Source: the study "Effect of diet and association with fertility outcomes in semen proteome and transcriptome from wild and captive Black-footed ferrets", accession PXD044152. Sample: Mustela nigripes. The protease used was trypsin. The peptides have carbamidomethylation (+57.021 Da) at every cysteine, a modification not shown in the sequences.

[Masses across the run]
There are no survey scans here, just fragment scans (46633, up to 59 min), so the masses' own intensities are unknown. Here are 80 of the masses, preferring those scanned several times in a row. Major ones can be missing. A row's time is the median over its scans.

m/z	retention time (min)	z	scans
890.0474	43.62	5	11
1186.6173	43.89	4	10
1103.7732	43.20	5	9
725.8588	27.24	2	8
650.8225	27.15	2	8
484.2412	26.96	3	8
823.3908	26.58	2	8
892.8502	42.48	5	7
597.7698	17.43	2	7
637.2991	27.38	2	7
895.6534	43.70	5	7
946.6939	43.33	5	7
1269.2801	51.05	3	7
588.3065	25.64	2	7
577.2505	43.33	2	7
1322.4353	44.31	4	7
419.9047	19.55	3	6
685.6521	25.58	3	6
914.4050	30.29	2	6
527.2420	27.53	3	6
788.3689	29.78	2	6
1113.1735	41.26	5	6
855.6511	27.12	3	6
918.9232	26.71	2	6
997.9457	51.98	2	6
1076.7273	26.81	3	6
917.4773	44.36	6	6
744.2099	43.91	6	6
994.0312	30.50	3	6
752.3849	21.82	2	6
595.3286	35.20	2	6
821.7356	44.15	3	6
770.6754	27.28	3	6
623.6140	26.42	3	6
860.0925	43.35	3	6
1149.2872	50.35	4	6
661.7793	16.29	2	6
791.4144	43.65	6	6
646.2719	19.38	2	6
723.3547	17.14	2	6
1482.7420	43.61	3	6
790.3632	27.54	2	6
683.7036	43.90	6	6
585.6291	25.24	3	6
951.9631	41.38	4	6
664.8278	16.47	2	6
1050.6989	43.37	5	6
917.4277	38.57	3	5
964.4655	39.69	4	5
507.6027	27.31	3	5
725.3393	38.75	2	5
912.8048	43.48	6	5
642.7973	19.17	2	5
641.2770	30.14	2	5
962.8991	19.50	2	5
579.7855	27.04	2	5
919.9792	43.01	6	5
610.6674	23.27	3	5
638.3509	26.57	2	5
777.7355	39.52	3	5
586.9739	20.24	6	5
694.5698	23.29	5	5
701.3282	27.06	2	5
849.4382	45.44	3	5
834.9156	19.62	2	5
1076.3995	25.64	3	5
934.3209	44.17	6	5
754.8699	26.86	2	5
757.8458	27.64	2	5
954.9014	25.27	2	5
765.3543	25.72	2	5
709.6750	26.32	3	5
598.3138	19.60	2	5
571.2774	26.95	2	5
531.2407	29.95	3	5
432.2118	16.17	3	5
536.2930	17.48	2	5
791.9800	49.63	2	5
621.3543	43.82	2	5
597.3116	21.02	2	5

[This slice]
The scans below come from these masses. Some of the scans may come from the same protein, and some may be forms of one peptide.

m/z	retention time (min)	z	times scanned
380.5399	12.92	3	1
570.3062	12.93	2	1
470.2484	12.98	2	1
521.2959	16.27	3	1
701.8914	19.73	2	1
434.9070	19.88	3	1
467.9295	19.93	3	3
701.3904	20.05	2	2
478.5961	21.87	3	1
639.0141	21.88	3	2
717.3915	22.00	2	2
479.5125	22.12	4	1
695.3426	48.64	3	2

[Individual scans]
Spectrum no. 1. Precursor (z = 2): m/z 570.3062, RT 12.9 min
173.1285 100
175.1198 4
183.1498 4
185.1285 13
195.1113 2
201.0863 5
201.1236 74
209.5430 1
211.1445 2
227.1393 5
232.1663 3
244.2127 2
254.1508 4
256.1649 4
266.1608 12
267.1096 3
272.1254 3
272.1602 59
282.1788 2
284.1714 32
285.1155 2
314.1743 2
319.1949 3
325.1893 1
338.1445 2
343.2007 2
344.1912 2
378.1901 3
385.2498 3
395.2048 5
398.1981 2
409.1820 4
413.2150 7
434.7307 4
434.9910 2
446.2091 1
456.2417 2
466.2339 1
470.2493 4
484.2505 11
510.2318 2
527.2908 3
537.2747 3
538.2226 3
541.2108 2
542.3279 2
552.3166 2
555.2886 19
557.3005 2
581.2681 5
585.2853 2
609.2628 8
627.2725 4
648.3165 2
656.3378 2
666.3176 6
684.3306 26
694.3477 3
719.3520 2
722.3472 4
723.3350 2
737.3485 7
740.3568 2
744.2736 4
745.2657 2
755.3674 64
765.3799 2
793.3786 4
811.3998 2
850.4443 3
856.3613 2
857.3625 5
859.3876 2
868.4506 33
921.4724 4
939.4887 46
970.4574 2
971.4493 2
Rank 1: SLALAEAAEHK
Posterior probability: 99%
Not ruled out: nothing close
Peak assignments:
mz,ion
173.1285,a2
185.1285,internal LA
201.0863,internal AE
201.1236,b2
254.1508,b3-H2O
256.1649,internal ALA
266.1608,y2-H2O
267.1096,internal EH
272.1254,internal AEA
272.1602,b3
284.1714,y2
338.1445,internal AEH
378.1901,y7++
395.2048,y3-H2O
409.1820,internal AAEH
413.2150,y3
434.7307,y8++
470.2493,y9++
484.2505,y4
537.2747,y5-H2O
555.2886,y5
666.3176,y6-H2O
684.3306,y6
755.3674,y7
850.4443,y8-H2O
868.4506,y8
921.4724,y9-H2O
939.4887,y9

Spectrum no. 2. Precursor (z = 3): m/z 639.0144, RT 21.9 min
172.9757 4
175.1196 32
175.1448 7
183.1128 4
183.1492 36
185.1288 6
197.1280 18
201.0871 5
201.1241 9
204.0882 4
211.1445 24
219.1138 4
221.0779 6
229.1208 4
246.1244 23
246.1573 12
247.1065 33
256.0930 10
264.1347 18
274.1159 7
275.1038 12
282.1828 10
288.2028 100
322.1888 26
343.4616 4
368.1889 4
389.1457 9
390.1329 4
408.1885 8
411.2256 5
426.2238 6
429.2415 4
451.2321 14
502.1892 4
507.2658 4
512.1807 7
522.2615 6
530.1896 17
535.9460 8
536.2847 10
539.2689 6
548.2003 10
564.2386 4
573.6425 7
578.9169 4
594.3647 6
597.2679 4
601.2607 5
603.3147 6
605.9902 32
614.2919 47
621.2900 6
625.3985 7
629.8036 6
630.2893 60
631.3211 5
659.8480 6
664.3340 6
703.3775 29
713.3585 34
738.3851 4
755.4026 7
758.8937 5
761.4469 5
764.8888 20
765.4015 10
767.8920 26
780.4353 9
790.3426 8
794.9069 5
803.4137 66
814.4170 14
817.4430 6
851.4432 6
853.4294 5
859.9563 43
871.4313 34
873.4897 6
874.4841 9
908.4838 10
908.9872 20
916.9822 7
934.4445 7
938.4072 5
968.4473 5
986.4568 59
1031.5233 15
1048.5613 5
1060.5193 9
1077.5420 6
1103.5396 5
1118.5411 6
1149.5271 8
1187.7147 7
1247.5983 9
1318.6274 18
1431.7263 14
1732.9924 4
Rank 1: VPLAESLKPEYREDIR
Posterior probability: 99%
Not ruled out: nothing close
Peak assignments:
mz,ion
175.1196,y1
197.1280,b2
282.1828,internal PLA
288.2028,y2
411.2256,internal PLAE
426.2238,y6++
535.9460,y13+++
536.2847,y13+++ isotope
539.2689,y8++
564.2386,internal YRED
573.6425,y14+++
603.3147,y9++
605.9902,y15+++
659.8480,y10++
703.3775,y11++
758.8937,y12-H2O++
767.8920,y12++
794.9069,y13-NH3++
803.4137,y13++
814.4170,b14++
851.4432,y6
859.9563,y14++
908.4838,y15++
908.9872,y15++ isotope
1060.5193,y8-NH3
1077.5420,y8
Looks chimeric with: QYDGTVYEFR [z=2] - y2 322.1888, y3 451.2321, y4 614.2919, y5 713.3585, y7 871.4313, y8 986.4568, y9 1149.5271

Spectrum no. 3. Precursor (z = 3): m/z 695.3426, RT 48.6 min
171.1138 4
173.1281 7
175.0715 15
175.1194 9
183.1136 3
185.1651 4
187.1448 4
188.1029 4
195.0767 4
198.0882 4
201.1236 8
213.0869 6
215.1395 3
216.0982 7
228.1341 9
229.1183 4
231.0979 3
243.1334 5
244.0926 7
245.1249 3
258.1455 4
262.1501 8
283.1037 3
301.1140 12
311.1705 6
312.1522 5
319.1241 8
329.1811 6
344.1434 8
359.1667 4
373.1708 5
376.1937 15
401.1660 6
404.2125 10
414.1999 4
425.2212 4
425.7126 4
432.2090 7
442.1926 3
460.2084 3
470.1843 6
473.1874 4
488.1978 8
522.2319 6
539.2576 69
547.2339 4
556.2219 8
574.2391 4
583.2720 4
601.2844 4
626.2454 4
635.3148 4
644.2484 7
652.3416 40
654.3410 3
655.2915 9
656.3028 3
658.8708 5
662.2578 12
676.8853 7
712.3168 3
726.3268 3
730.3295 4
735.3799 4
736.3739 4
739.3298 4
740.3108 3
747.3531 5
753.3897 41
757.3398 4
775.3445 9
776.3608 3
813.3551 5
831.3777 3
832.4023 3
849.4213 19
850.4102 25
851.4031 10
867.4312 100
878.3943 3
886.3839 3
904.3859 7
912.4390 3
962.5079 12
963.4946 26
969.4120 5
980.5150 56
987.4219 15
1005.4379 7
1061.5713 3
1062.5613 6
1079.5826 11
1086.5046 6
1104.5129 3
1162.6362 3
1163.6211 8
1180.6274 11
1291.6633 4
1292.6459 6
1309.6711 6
Rank 1: SSSGIDDIETVINTLYNSR
Posterior probability: 99%
Not ruled out: nothing close
Peak assignments:
mz,ion
171.1138,internal GI
173.1281,internal TV-CO
175.0715,b2
175.1194,y1
183.1136,internal TV-H2O
187.1448,internal TL-CO
188.1029,internal NT-CO
198.0882,internal NT-H2O
201.1236,internal TV
213.0869,internal ET-H2O
215.1395,internal TL
216.0982,internal NT
228.1341,internal IN
229.1183,internal ID
231.0979,internal ET
243.1334,internal IE
244.0926,b3-H2O
245.1249,y2-NH3
258.1455,internal SGI
262.1501,y2
301.1140,b4-H2O
311.1705,internal INT-H2O
319.1241,b4
329.1811,internal INT
344.1434,internal IDD
359.1667,y3-NH3
373.1708,internal SGID
376.1937,y3
401.1660,internal GIDD
404.2125,a5
414.1999,b5-H2O
432.2090,b5
473.1874,internal DDIE
522.2319,y4-NH3
539.2576,y4
547.2339,b6
635.3148,y5-NH3
644.2484,b7-H2O
652.3416,y5
662.2578,b7
735.3799,y6-H2O
747.3531,a8
753.3897,y6
757.3398,b8-H2O
775.3445,b8
849.4213,y7-H2O
850.4102,y7-NH3
867.4312,y7
886.3839,b9-H2O
904.3859,b9
962.5079,y8-H2O
963.4946,y8-NH3
980.5150,y8
987.4219,b10-H2O
1005.4379,b10
1061.5713,y9-H2O
1062.5613,y9-NH3
1079.5826,y9
1086.5046,b11-H2O
1104.5129,b11
1180.6274,y10
1291.6633,y11-H2O
1292.6459,y11-NH3
1309.6711,y11

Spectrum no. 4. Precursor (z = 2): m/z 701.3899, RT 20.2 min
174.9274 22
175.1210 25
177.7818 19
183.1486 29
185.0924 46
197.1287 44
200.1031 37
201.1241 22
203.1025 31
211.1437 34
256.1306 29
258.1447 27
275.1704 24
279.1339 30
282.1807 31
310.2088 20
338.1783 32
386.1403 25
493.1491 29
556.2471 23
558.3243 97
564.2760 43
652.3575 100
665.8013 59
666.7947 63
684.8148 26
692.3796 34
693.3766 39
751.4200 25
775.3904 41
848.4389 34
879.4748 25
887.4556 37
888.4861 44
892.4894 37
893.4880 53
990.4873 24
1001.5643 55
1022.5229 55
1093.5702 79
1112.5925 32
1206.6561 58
Relative to scan 2, this peptide measures about 513.26 Da lighter. Shared peaks include that scan's b2 and y1. Moved by the same mass: scan 2's y6 to 338.1783 (y2 here), y8 to 564.2760 (y4 here).
Rank 1: VPLAESLKPEYR
Posterior probability: 90%
Not ruled out: nothing close
Peak assignments:
mz,ion
175.1210,y1
197.1287,b2
310.2088,b3
338.1783,y2
564.2760,y4
692.3796,y5
892.4894,y7

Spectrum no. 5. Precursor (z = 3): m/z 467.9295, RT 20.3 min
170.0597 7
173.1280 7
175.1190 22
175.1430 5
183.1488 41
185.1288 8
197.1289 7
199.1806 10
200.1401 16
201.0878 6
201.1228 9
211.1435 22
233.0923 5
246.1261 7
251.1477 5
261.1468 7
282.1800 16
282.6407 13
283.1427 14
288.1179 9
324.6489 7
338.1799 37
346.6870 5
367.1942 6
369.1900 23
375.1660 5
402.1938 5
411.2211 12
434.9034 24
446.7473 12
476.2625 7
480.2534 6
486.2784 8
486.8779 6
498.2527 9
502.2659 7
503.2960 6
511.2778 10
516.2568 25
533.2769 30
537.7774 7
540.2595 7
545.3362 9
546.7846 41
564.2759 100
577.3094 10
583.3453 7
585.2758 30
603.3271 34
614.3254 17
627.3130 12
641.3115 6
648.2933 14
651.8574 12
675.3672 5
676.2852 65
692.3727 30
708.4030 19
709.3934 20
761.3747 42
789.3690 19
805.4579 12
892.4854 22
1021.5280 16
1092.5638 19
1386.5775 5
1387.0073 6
The same neutral mass as scan 4, at another charge and at about the same time. The peaks in common include scan 4's b2, y1, y2, y4, y5 and y7.
Rank 1: VPLAESLKPEYR
Posterior probability: 99%
Not ruled out: nothing close
Peak assignments:
mz,ion
175.1190,y1
197.1289,b2
282.1800,internal PLA
282.6407,y4++
288.1179,internal AES
338.1799,y2
346.6870,y5++
411.2211,internal PLAE
434.9034,y11+++
446.7473,y7++
498.2527,internal PLAES
502.2659,y8-H2O++
511.2778,y8++
537.7774,y9-H2O++
546.7846,y9++
564.2759,y4
603.3271,y10++
614.3254,b11++
651.8574,y11++
692.3727,y5
805.4579,y6
892.4854,y7
1021.5280,y8
1092.5638,y9

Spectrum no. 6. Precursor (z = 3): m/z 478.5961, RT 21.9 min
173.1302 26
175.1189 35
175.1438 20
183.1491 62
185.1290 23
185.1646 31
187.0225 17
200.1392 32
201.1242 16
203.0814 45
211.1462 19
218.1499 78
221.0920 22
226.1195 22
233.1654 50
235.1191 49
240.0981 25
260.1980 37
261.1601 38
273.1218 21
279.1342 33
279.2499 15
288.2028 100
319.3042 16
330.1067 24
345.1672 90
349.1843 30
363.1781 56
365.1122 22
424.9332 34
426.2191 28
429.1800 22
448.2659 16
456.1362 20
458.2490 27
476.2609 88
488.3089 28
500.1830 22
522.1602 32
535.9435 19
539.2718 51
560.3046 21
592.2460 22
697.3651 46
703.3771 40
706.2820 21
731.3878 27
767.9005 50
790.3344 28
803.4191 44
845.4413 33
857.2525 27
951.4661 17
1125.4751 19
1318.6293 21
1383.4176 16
Rank 1: HPQILNNEDILK
Posterior probability: 99%
Not ruled out: nothing close
Peak assignments:
mz,ion
235.1191,b2
260.1980,y2
345.1672,b3-H2O
363.1781,b3
448.2659,a4
458.2490,b4-H2O
476.2609,b4
488.3089,y4
703.3771,b6
731.3878,y6
845.4413,y7

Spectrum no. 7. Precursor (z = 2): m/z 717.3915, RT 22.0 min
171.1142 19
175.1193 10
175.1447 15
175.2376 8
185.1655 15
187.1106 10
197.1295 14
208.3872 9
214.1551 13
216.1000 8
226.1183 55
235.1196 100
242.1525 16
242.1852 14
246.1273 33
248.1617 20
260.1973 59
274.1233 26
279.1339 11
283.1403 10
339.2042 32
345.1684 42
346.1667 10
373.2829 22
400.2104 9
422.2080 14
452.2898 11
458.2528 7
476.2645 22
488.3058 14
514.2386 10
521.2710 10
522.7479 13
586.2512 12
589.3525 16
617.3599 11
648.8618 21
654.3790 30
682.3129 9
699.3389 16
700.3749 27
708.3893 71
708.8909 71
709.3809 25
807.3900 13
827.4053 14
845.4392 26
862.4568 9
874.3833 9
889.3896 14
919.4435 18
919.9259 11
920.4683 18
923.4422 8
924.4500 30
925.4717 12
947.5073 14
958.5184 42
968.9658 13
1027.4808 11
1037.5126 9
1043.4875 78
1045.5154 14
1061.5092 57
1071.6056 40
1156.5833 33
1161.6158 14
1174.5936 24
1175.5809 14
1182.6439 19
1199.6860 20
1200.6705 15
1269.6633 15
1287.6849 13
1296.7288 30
The same neutral mass as scan 6, at another charge and at about the same time. Recurring here: scan 6's b2, b4, y2, y4 and y7.
Rank 1: HPQILNNEDILK
Posterior probability: 99%
Not ruled out: nothing close
Peak assignments:
mz,ion
214.1551,internal QI-CO
226.1183,internal PQ
235.1196,b2
242.1525,internal QI
242.1852,y2-H2O
260.1973,y2
339.2042,internal PQI
345.1684,b3-H2O
373.2829,y3
400.2104,b7-H2O++
452.2898,internal PQIL
458.2528,b4-H2O
476.2645,b4
488.3058,y4
522.7479,b9-NH3++
589.3525,b5
617.3599,y5
648.8618,y11++
708.3893,p-H2O++
708.8909,p-NH3++
845.4392,y7
958.5184,y8
1043.4875,b9-H2O
1061.5092,b9
1071.6056,y9
1156.5833,b10-H2O
1174.5936,b10
1182.6439,y10-NH3
1199.6860,y10
1269.6633,b11-H2O
1287.6849,b11
1296.7288,y11

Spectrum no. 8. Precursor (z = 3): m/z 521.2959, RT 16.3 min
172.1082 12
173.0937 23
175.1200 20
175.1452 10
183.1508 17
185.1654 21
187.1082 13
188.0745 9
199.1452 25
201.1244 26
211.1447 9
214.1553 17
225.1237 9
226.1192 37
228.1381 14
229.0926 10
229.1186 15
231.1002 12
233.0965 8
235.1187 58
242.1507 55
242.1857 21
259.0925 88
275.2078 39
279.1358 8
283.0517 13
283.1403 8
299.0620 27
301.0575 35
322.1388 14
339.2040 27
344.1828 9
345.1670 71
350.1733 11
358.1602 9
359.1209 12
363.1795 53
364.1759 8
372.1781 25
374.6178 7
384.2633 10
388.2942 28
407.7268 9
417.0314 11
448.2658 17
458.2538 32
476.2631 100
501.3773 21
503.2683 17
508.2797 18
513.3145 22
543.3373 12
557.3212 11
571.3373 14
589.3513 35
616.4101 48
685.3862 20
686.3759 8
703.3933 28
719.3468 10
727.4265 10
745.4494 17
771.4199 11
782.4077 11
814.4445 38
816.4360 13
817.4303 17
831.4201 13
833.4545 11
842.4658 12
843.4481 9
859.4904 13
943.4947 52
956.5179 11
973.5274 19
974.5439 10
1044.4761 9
Against scan 7, this peptide measures about 128.10 Da heavier. Shared peaks include that scan's b2, b4 and b5. Moved by the same mass: that scan's y2 to 388.2942 (y3 here), y3 to 501.3773 (y4 here), y4 to 616.4101 (y5 here), y5 to 745.4494 (y6 here), y7 to 973.5274 (y8 here).
Rank 1: HPQILNNEDILKK
Posterior probability: 99%
Not ruled out: nothing close
Peak assignments:
mz,ion
235.1187,b2
275.2078,y2
339.2040,internal PQI
345.1670,b3-H2O
358.1602,internal EDI
359.1209,internal NED
363.1795,b3
388.2942,y3
448.2658,a4
458.2538,b4-H2O
476.2631,b4
501.3773,y4
571.3373,b5-H2O
589.3513,b5
616.4101,y5
685.3862,b6-H2O
703.3933,b6
727.4265,y6-H2O
745.4494,y6
817.4303,b7
842.4658,y7-NH3
859.4904,y7
956.5179,y8-NH3
973.5274,y8
1044.4761,b9-NH3

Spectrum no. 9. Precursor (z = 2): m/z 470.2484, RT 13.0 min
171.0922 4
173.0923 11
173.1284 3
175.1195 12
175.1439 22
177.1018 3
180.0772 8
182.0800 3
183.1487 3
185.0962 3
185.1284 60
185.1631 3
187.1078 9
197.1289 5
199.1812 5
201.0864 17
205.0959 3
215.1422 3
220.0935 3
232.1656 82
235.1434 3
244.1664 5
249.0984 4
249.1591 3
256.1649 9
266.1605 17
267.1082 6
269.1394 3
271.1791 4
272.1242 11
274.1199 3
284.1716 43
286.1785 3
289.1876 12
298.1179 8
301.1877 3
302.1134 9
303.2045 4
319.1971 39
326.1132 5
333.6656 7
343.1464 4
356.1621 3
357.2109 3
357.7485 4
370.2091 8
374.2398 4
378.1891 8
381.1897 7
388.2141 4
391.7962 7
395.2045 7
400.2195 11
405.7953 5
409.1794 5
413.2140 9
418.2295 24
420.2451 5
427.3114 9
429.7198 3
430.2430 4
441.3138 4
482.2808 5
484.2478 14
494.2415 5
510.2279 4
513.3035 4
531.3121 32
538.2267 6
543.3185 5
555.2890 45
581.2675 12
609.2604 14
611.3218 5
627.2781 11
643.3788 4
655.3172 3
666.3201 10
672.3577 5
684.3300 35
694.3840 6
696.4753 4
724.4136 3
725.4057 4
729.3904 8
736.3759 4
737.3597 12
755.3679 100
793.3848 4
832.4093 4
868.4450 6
Relative to scan 1, this peptide measures about 200.12 Da lighter. Recurring here: that scan's y2, y3, y4, y5, y6, y7, y7++ and y8.
Rank 1: ALAEAAEHK
Posterior probability: 99%
Not ruled out: nothing close
Peak assignments:
mz,ion
185.1284,b2
256.1649,b3
266.1605,y2-H2O
269.1394,y5-H2O++
272.1242,internal AEA
284.1716,y2
333.6656,y6-H2O++
378.1891,y7++
395.2045,y3-H2O
409.1794,internal AAEH
413.2140,y3
484.2478,y4
555.2890,y5
666.3201,y6-H2O
684.3300,y6
737.3597,y7-H2O
755.3679,y7
793.3848,b8
868.4450,y8

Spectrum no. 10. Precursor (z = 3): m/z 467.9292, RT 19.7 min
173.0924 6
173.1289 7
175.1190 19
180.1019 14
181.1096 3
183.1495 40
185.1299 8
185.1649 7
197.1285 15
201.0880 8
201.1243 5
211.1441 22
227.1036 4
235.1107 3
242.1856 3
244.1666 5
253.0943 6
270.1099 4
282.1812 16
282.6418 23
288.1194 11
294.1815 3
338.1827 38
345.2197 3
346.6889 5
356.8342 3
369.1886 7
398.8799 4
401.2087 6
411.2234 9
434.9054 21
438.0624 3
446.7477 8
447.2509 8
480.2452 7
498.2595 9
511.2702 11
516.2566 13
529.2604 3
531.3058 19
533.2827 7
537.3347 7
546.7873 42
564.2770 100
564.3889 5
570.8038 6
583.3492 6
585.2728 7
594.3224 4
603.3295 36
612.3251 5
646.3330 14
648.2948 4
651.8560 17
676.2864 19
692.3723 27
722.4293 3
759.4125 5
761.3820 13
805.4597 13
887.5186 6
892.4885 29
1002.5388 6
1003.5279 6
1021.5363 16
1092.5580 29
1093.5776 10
The same neutral mass as scan 4, in a different charge state. The peaks in common include that scan's b2, y1, y2, y4, y5 and y7.
Rank 1: VPLAESLKPEYR
Posterior probability: 99%
Not ruled out: nothing close
Peak assignments:
mz,ion
173.0924,internal AE-CO
173.1289,internal SL-CO
175.1190,y1
183.1495,internal PL-CO
185.1299,internal LA
197.1285,b2
201.0880,internal AE
201.1243,internal SL
211.1441,internal PL
227.1036,internal PE
242.1856,internal LK
270.1099,internal AES-H2O
282.1812,internal PLA
282.6418,y4++
288.1194,internal AES
338.1827,y2
346.6889,y5++
411.2234,internal PLAE
434.9054,y11+++
446.7477,y7++
447.2509,y7++ isotope
498.2595,internal PLAES
511.2702,y8++
546.7873,y9++
564.2770,y4
594.3224,y10-H2O++
603.3295,y10++
651.8560,y11++
692.3723,y5
805.4597,y6
892.4885,y7
1003.5279,y8-H2O
1021.5363,y8
1092.5580,y9

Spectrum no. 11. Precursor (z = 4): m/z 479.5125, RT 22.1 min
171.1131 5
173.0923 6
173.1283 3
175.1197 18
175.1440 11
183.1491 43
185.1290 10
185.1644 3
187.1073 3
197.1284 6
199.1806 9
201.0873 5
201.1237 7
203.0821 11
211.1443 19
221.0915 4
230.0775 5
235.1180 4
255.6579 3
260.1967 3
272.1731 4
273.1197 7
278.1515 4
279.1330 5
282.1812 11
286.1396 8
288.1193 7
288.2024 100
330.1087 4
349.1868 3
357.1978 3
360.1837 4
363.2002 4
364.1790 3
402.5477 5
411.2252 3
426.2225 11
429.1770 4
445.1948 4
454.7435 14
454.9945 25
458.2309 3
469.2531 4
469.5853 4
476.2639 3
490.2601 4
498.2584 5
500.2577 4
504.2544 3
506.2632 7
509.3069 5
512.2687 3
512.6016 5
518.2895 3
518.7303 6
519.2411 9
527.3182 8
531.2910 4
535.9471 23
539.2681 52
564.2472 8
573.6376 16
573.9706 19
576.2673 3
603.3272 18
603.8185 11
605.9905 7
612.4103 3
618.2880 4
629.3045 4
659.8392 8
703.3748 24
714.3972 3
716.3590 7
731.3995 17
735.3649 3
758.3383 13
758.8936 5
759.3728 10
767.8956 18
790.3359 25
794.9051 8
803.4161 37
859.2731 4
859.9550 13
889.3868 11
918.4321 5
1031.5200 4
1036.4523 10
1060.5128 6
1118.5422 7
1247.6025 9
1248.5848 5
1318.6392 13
The same neutral mass as scan 2, in a different charge state and at about the same time. The peaks in common include that scan's y8++, y11++, y12++, y13++, y13+++, y14++, y14+++ and y15+++.
Rank 1: VPLAESLKPEYREDIR
Posterior probability: 99%
Not ruled out: nothing close
Peak assignments:
mz,ion
173.0923,internal AE-CO
173.1283,internal SL-CO
175.1197,y1
183.1491,internal PL-CO
185.1290,internal LA
197.1284,b2
201.0873,internal AE
201.1237,internal SL
211.1443,internal PL
282.1812,internal PLA
288.1193,internal AES
288.2024,y2
402.5477,y9+++
411.2252,internal PLAE
426.2225,y6++
454.7435,y15++++
454.9945,y15++++ isotope
469.2531,y11+++
469.5853,y11+++ isotope
498.2584,internal PLAES
512.2687,y12+++
512.6016,y12+++ isotope
535.9471,y13+++
539.2681,y8++
573.6376,y14+++
573.9706,y14+++ isotope
605.9905,y15+++
703.3748,y11++
758.8936,y12-H2O++
767.8956,y12++
790.3359,internal PEYRED
794.9051,y13-NH3++
803.4161,y13++
859.9550,y14++
1060.5128,y8-NH3

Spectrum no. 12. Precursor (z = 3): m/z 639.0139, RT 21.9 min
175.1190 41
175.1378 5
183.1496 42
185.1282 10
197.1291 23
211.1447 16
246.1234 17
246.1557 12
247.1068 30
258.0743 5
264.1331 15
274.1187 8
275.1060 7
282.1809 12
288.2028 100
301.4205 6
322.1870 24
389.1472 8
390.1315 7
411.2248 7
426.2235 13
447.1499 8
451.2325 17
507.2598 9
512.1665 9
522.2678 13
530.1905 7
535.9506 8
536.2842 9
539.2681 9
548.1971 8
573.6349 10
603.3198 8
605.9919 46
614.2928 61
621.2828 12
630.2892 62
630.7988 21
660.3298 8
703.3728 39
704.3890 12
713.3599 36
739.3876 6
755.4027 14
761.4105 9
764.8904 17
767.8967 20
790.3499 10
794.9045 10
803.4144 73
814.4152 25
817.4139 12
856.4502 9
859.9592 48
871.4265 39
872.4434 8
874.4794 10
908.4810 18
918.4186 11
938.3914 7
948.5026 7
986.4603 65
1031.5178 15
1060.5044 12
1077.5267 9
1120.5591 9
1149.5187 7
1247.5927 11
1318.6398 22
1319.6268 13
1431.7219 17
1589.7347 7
The same neutral mass as scan 11, at another charge and at about the same time. Recurring here: scan 11's y2, y6++, y8++, y11++, y12++, y13++, y14++ and y15+++.
Rank 1: VPLAESLKPEYREDIR
Posterior probability: 99%
Not ruled out: nothing close
Peak assignments:
mz,ion
175.1190,y1
197.1291,b2
282.1809,internal PLA
288.2028,y2
411.2248,internal PLAE
426.2235,y6++
539.2681,y8++
603.3198,y9++
605.9919,y15+++
703.3728,y11++
767.8967,y12++
794.9045,y13-NH3++
803.4144,y13++
814.4152,b14++
859.9592,y14++
908.4810,y15++
1060.5044,y8-NH3
1077.5267,y8
Looks chimeric with: QYDGTVYEFR [z=2] - y2 322.1870, y3 451.2325, y4 614.2928, y5 713.3599, y7 871.4265, y8 986.4603, y9 1149.5187

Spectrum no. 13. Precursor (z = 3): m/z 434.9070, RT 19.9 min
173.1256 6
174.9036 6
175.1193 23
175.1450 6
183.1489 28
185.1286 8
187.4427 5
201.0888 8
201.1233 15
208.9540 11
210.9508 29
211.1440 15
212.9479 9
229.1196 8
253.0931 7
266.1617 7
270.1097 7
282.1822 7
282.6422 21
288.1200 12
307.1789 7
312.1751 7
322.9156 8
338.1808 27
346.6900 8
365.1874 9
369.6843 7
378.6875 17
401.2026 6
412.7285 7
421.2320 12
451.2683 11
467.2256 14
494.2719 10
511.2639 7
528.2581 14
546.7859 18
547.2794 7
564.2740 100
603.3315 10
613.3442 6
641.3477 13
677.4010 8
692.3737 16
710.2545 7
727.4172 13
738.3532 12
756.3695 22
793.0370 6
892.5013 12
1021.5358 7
Against scan 4, the neutral mass is about 99.07 Da lighter. Recurring here: scan 4's y1, y2, y4, y5 and y7. Moved by the same mass: that scan's b3 to 211.1440 (b2 here).
Rank 1: PLAESLKPEYR
Posterior probability: 99%
Not ruled out: nothing close
Peak assignments:
mz,ion
175.1193,y1
183.1489,a2
185.1286,internal LA
201.0888,internal AE
201.1233,internal SL
211.1440,b2
270.1097,internal AES-H2O
282.1822,b3
282.6422,y4++
288.1200,internal AES
338.1808,y2
346.6900,y5++
401.2026,internal LAES
467.2256,y3
511.2639,y8++
546.7859,y9++
564.2740,y4
603.3315,y10++
692.3737,y5
892.5013,y7
1021.5358,y8

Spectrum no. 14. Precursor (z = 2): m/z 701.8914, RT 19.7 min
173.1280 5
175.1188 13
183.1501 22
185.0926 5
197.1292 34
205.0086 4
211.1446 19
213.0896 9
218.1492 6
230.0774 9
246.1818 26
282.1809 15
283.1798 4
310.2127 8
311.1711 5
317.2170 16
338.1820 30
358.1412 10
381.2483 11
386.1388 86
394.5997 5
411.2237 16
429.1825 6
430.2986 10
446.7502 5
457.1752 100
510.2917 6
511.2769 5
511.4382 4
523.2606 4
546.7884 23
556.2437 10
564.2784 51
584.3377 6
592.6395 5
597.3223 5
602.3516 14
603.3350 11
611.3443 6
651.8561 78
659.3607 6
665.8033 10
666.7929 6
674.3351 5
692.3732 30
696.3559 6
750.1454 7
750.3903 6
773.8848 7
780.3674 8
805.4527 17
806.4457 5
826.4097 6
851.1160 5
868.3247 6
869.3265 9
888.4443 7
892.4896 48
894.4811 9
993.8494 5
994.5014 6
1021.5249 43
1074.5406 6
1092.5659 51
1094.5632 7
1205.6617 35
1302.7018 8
Rank 1: VPLAESLKPEYR picked at isotope +1
Posterior probability: 99%
Not ruled out: nothing close
Peak assignments:
mz,ion
175.1188,y1
183.1501,internal PL-CO
197.1292,b2
211.1446,internal PL
282.1809,internal PLA
310.2127,b3
338.1820,y2
381.2483,b4
411.2237,internal PLAE
446.7502,y7++
510.2917,b5
511.2769,y8++
546.7884,y9++
564.2784,y4
597.3223,b6
603.3350,y10++
611.3443,internal PLAESL
651.8561,y11++
692.3732,y5
805.4527,y6
892.4896,y7
1021.5249,y8
1074.5406,y9-H2O
1092.5659,y9
1205.6617,y10
1302.7018,y11

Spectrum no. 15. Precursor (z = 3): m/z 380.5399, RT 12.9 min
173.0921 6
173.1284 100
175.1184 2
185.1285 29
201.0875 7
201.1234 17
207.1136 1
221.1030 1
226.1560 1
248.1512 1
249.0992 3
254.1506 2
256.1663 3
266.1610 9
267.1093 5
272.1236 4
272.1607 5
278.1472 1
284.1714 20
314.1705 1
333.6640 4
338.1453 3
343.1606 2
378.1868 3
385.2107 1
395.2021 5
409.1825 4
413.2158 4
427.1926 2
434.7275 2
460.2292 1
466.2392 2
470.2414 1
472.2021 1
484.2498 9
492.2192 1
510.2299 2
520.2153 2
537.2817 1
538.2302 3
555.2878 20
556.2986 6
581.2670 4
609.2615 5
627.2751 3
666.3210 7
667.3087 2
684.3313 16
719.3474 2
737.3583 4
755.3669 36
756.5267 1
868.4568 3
The same neutral mass as scan 1, at another charge and at about the same time. Recurring here: that scan's y4, y5, y6, y7, y7++, y8, y8++ and y9++.
Rank 1: SLALAEAAEHK
Posterior probability: 99%
Not ruled out: nothing close
Peak assignments:
mz,ion
173.0921,internal AE-CO
173.1284,a2
185.1285,internal LA
201.0875,internal AE
201.1234,b2
207.1136,y3++
249.0992,internal EH-H2O
254.1506,b3-H2O
256.1663,internal ALA
266.1610,y2-H2O
267.1093,internal EH
272.1236,internal AEA
272.1607,b3
278.1472,y5++
284.1714,y2
314.1705,internal LAE
333.6640,y6-H2O++
338.1453,internal AEH
343.1606,internal AEAA
378.1868,y7++
385.2107,internal ALAE
395.2021,y3-H2O
409.1825,internal AAEH
413.2158,y3
434.7275,y8++
466.2392,y4-H2O
470.2414,y9++
484.2498,y4
537.2817,y5-H2O
555.2878,y5
666.3210,y6-H2O
667.3087,y6-NH3
684.3313,y6
737.3583,y7-H2O
755.3669,y7
868.4568,y8

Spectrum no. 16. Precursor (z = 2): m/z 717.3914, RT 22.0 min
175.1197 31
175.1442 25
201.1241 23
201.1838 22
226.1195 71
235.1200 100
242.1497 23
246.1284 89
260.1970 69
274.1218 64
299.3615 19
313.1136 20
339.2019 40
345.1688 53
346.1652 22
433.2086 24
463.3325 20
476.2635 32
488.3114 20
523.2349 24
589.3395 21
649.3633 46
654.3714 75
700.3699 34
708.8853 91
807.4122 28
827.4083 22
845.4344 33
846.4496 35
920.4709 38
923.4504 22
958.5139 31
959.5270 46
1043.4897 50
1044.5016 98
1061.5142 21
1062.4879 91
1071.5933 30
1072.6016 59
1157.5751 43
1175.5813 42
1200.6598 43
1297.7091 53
Same precursor as scan 7 and at about the same time. Recurring here: scan 7's b4, b5, b9, y2, y4, y7, y8 and y9.
Rank 1: HPQILNNEDILK
Posterior probability: 99%
Not ruled out: nothing close
Peak assignments:
mz,ion
235.1200,b2
260.1970,y2
339.2019,internal PQI
345.1688,b3-H2O
476.2635,b4
488.3114,y4
589.3395,b5
708.8853,p-NH3++
845.4344,y7
958.5139,y8
1043.4897,b9-H2O
1061.5142,b9
1071.5933,y9
1157.5751,b10-NH3

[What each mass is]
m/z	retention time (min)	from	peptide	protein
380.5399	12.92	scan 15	SLALAEAAEHK	SPESP1
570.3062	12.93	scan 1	SLALAEAAEHK	SPESP1
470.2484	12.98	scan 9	ALAEAAEHK	SPESP1
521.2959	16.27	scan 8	HPQILNNEDILKK	SPESP1
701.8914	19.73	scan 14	VPLAESLKPEYR picked at isotope +1	SPESP1
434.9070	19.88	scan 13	PLAESLKPEYR	SPESP1
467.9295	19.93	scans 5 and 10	VPLAESLKPEYR	SPESP1
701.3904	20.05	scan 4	VPLAESLKPEYR	SPESP1
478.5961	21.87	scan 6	HPQILNNEDILK	SPESP1
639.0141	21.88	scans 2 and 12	VPLAESLKPEYREDIR	SPESP1
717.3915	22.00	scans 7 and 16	HPQILNNEDILK	SPESP1
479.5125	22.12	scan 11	VPLAESLKPEYREDIR	SPESP1
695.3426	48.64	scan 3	SSSGIDDIETVINTLYNSR	SPESP1

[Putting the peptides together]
- Scans 1, 2, 3, 4, 5, 6, 7, 8, 9, 10, 11, 12, 13, 14, 15 and 16: 8 peptides of Sperm equatorial segment protein 1 (SPESP1, M3XMB1, Mustela putorius). These scans cover residues 221-233, 244-259, 268-278 and 293-311 of its 370 residues.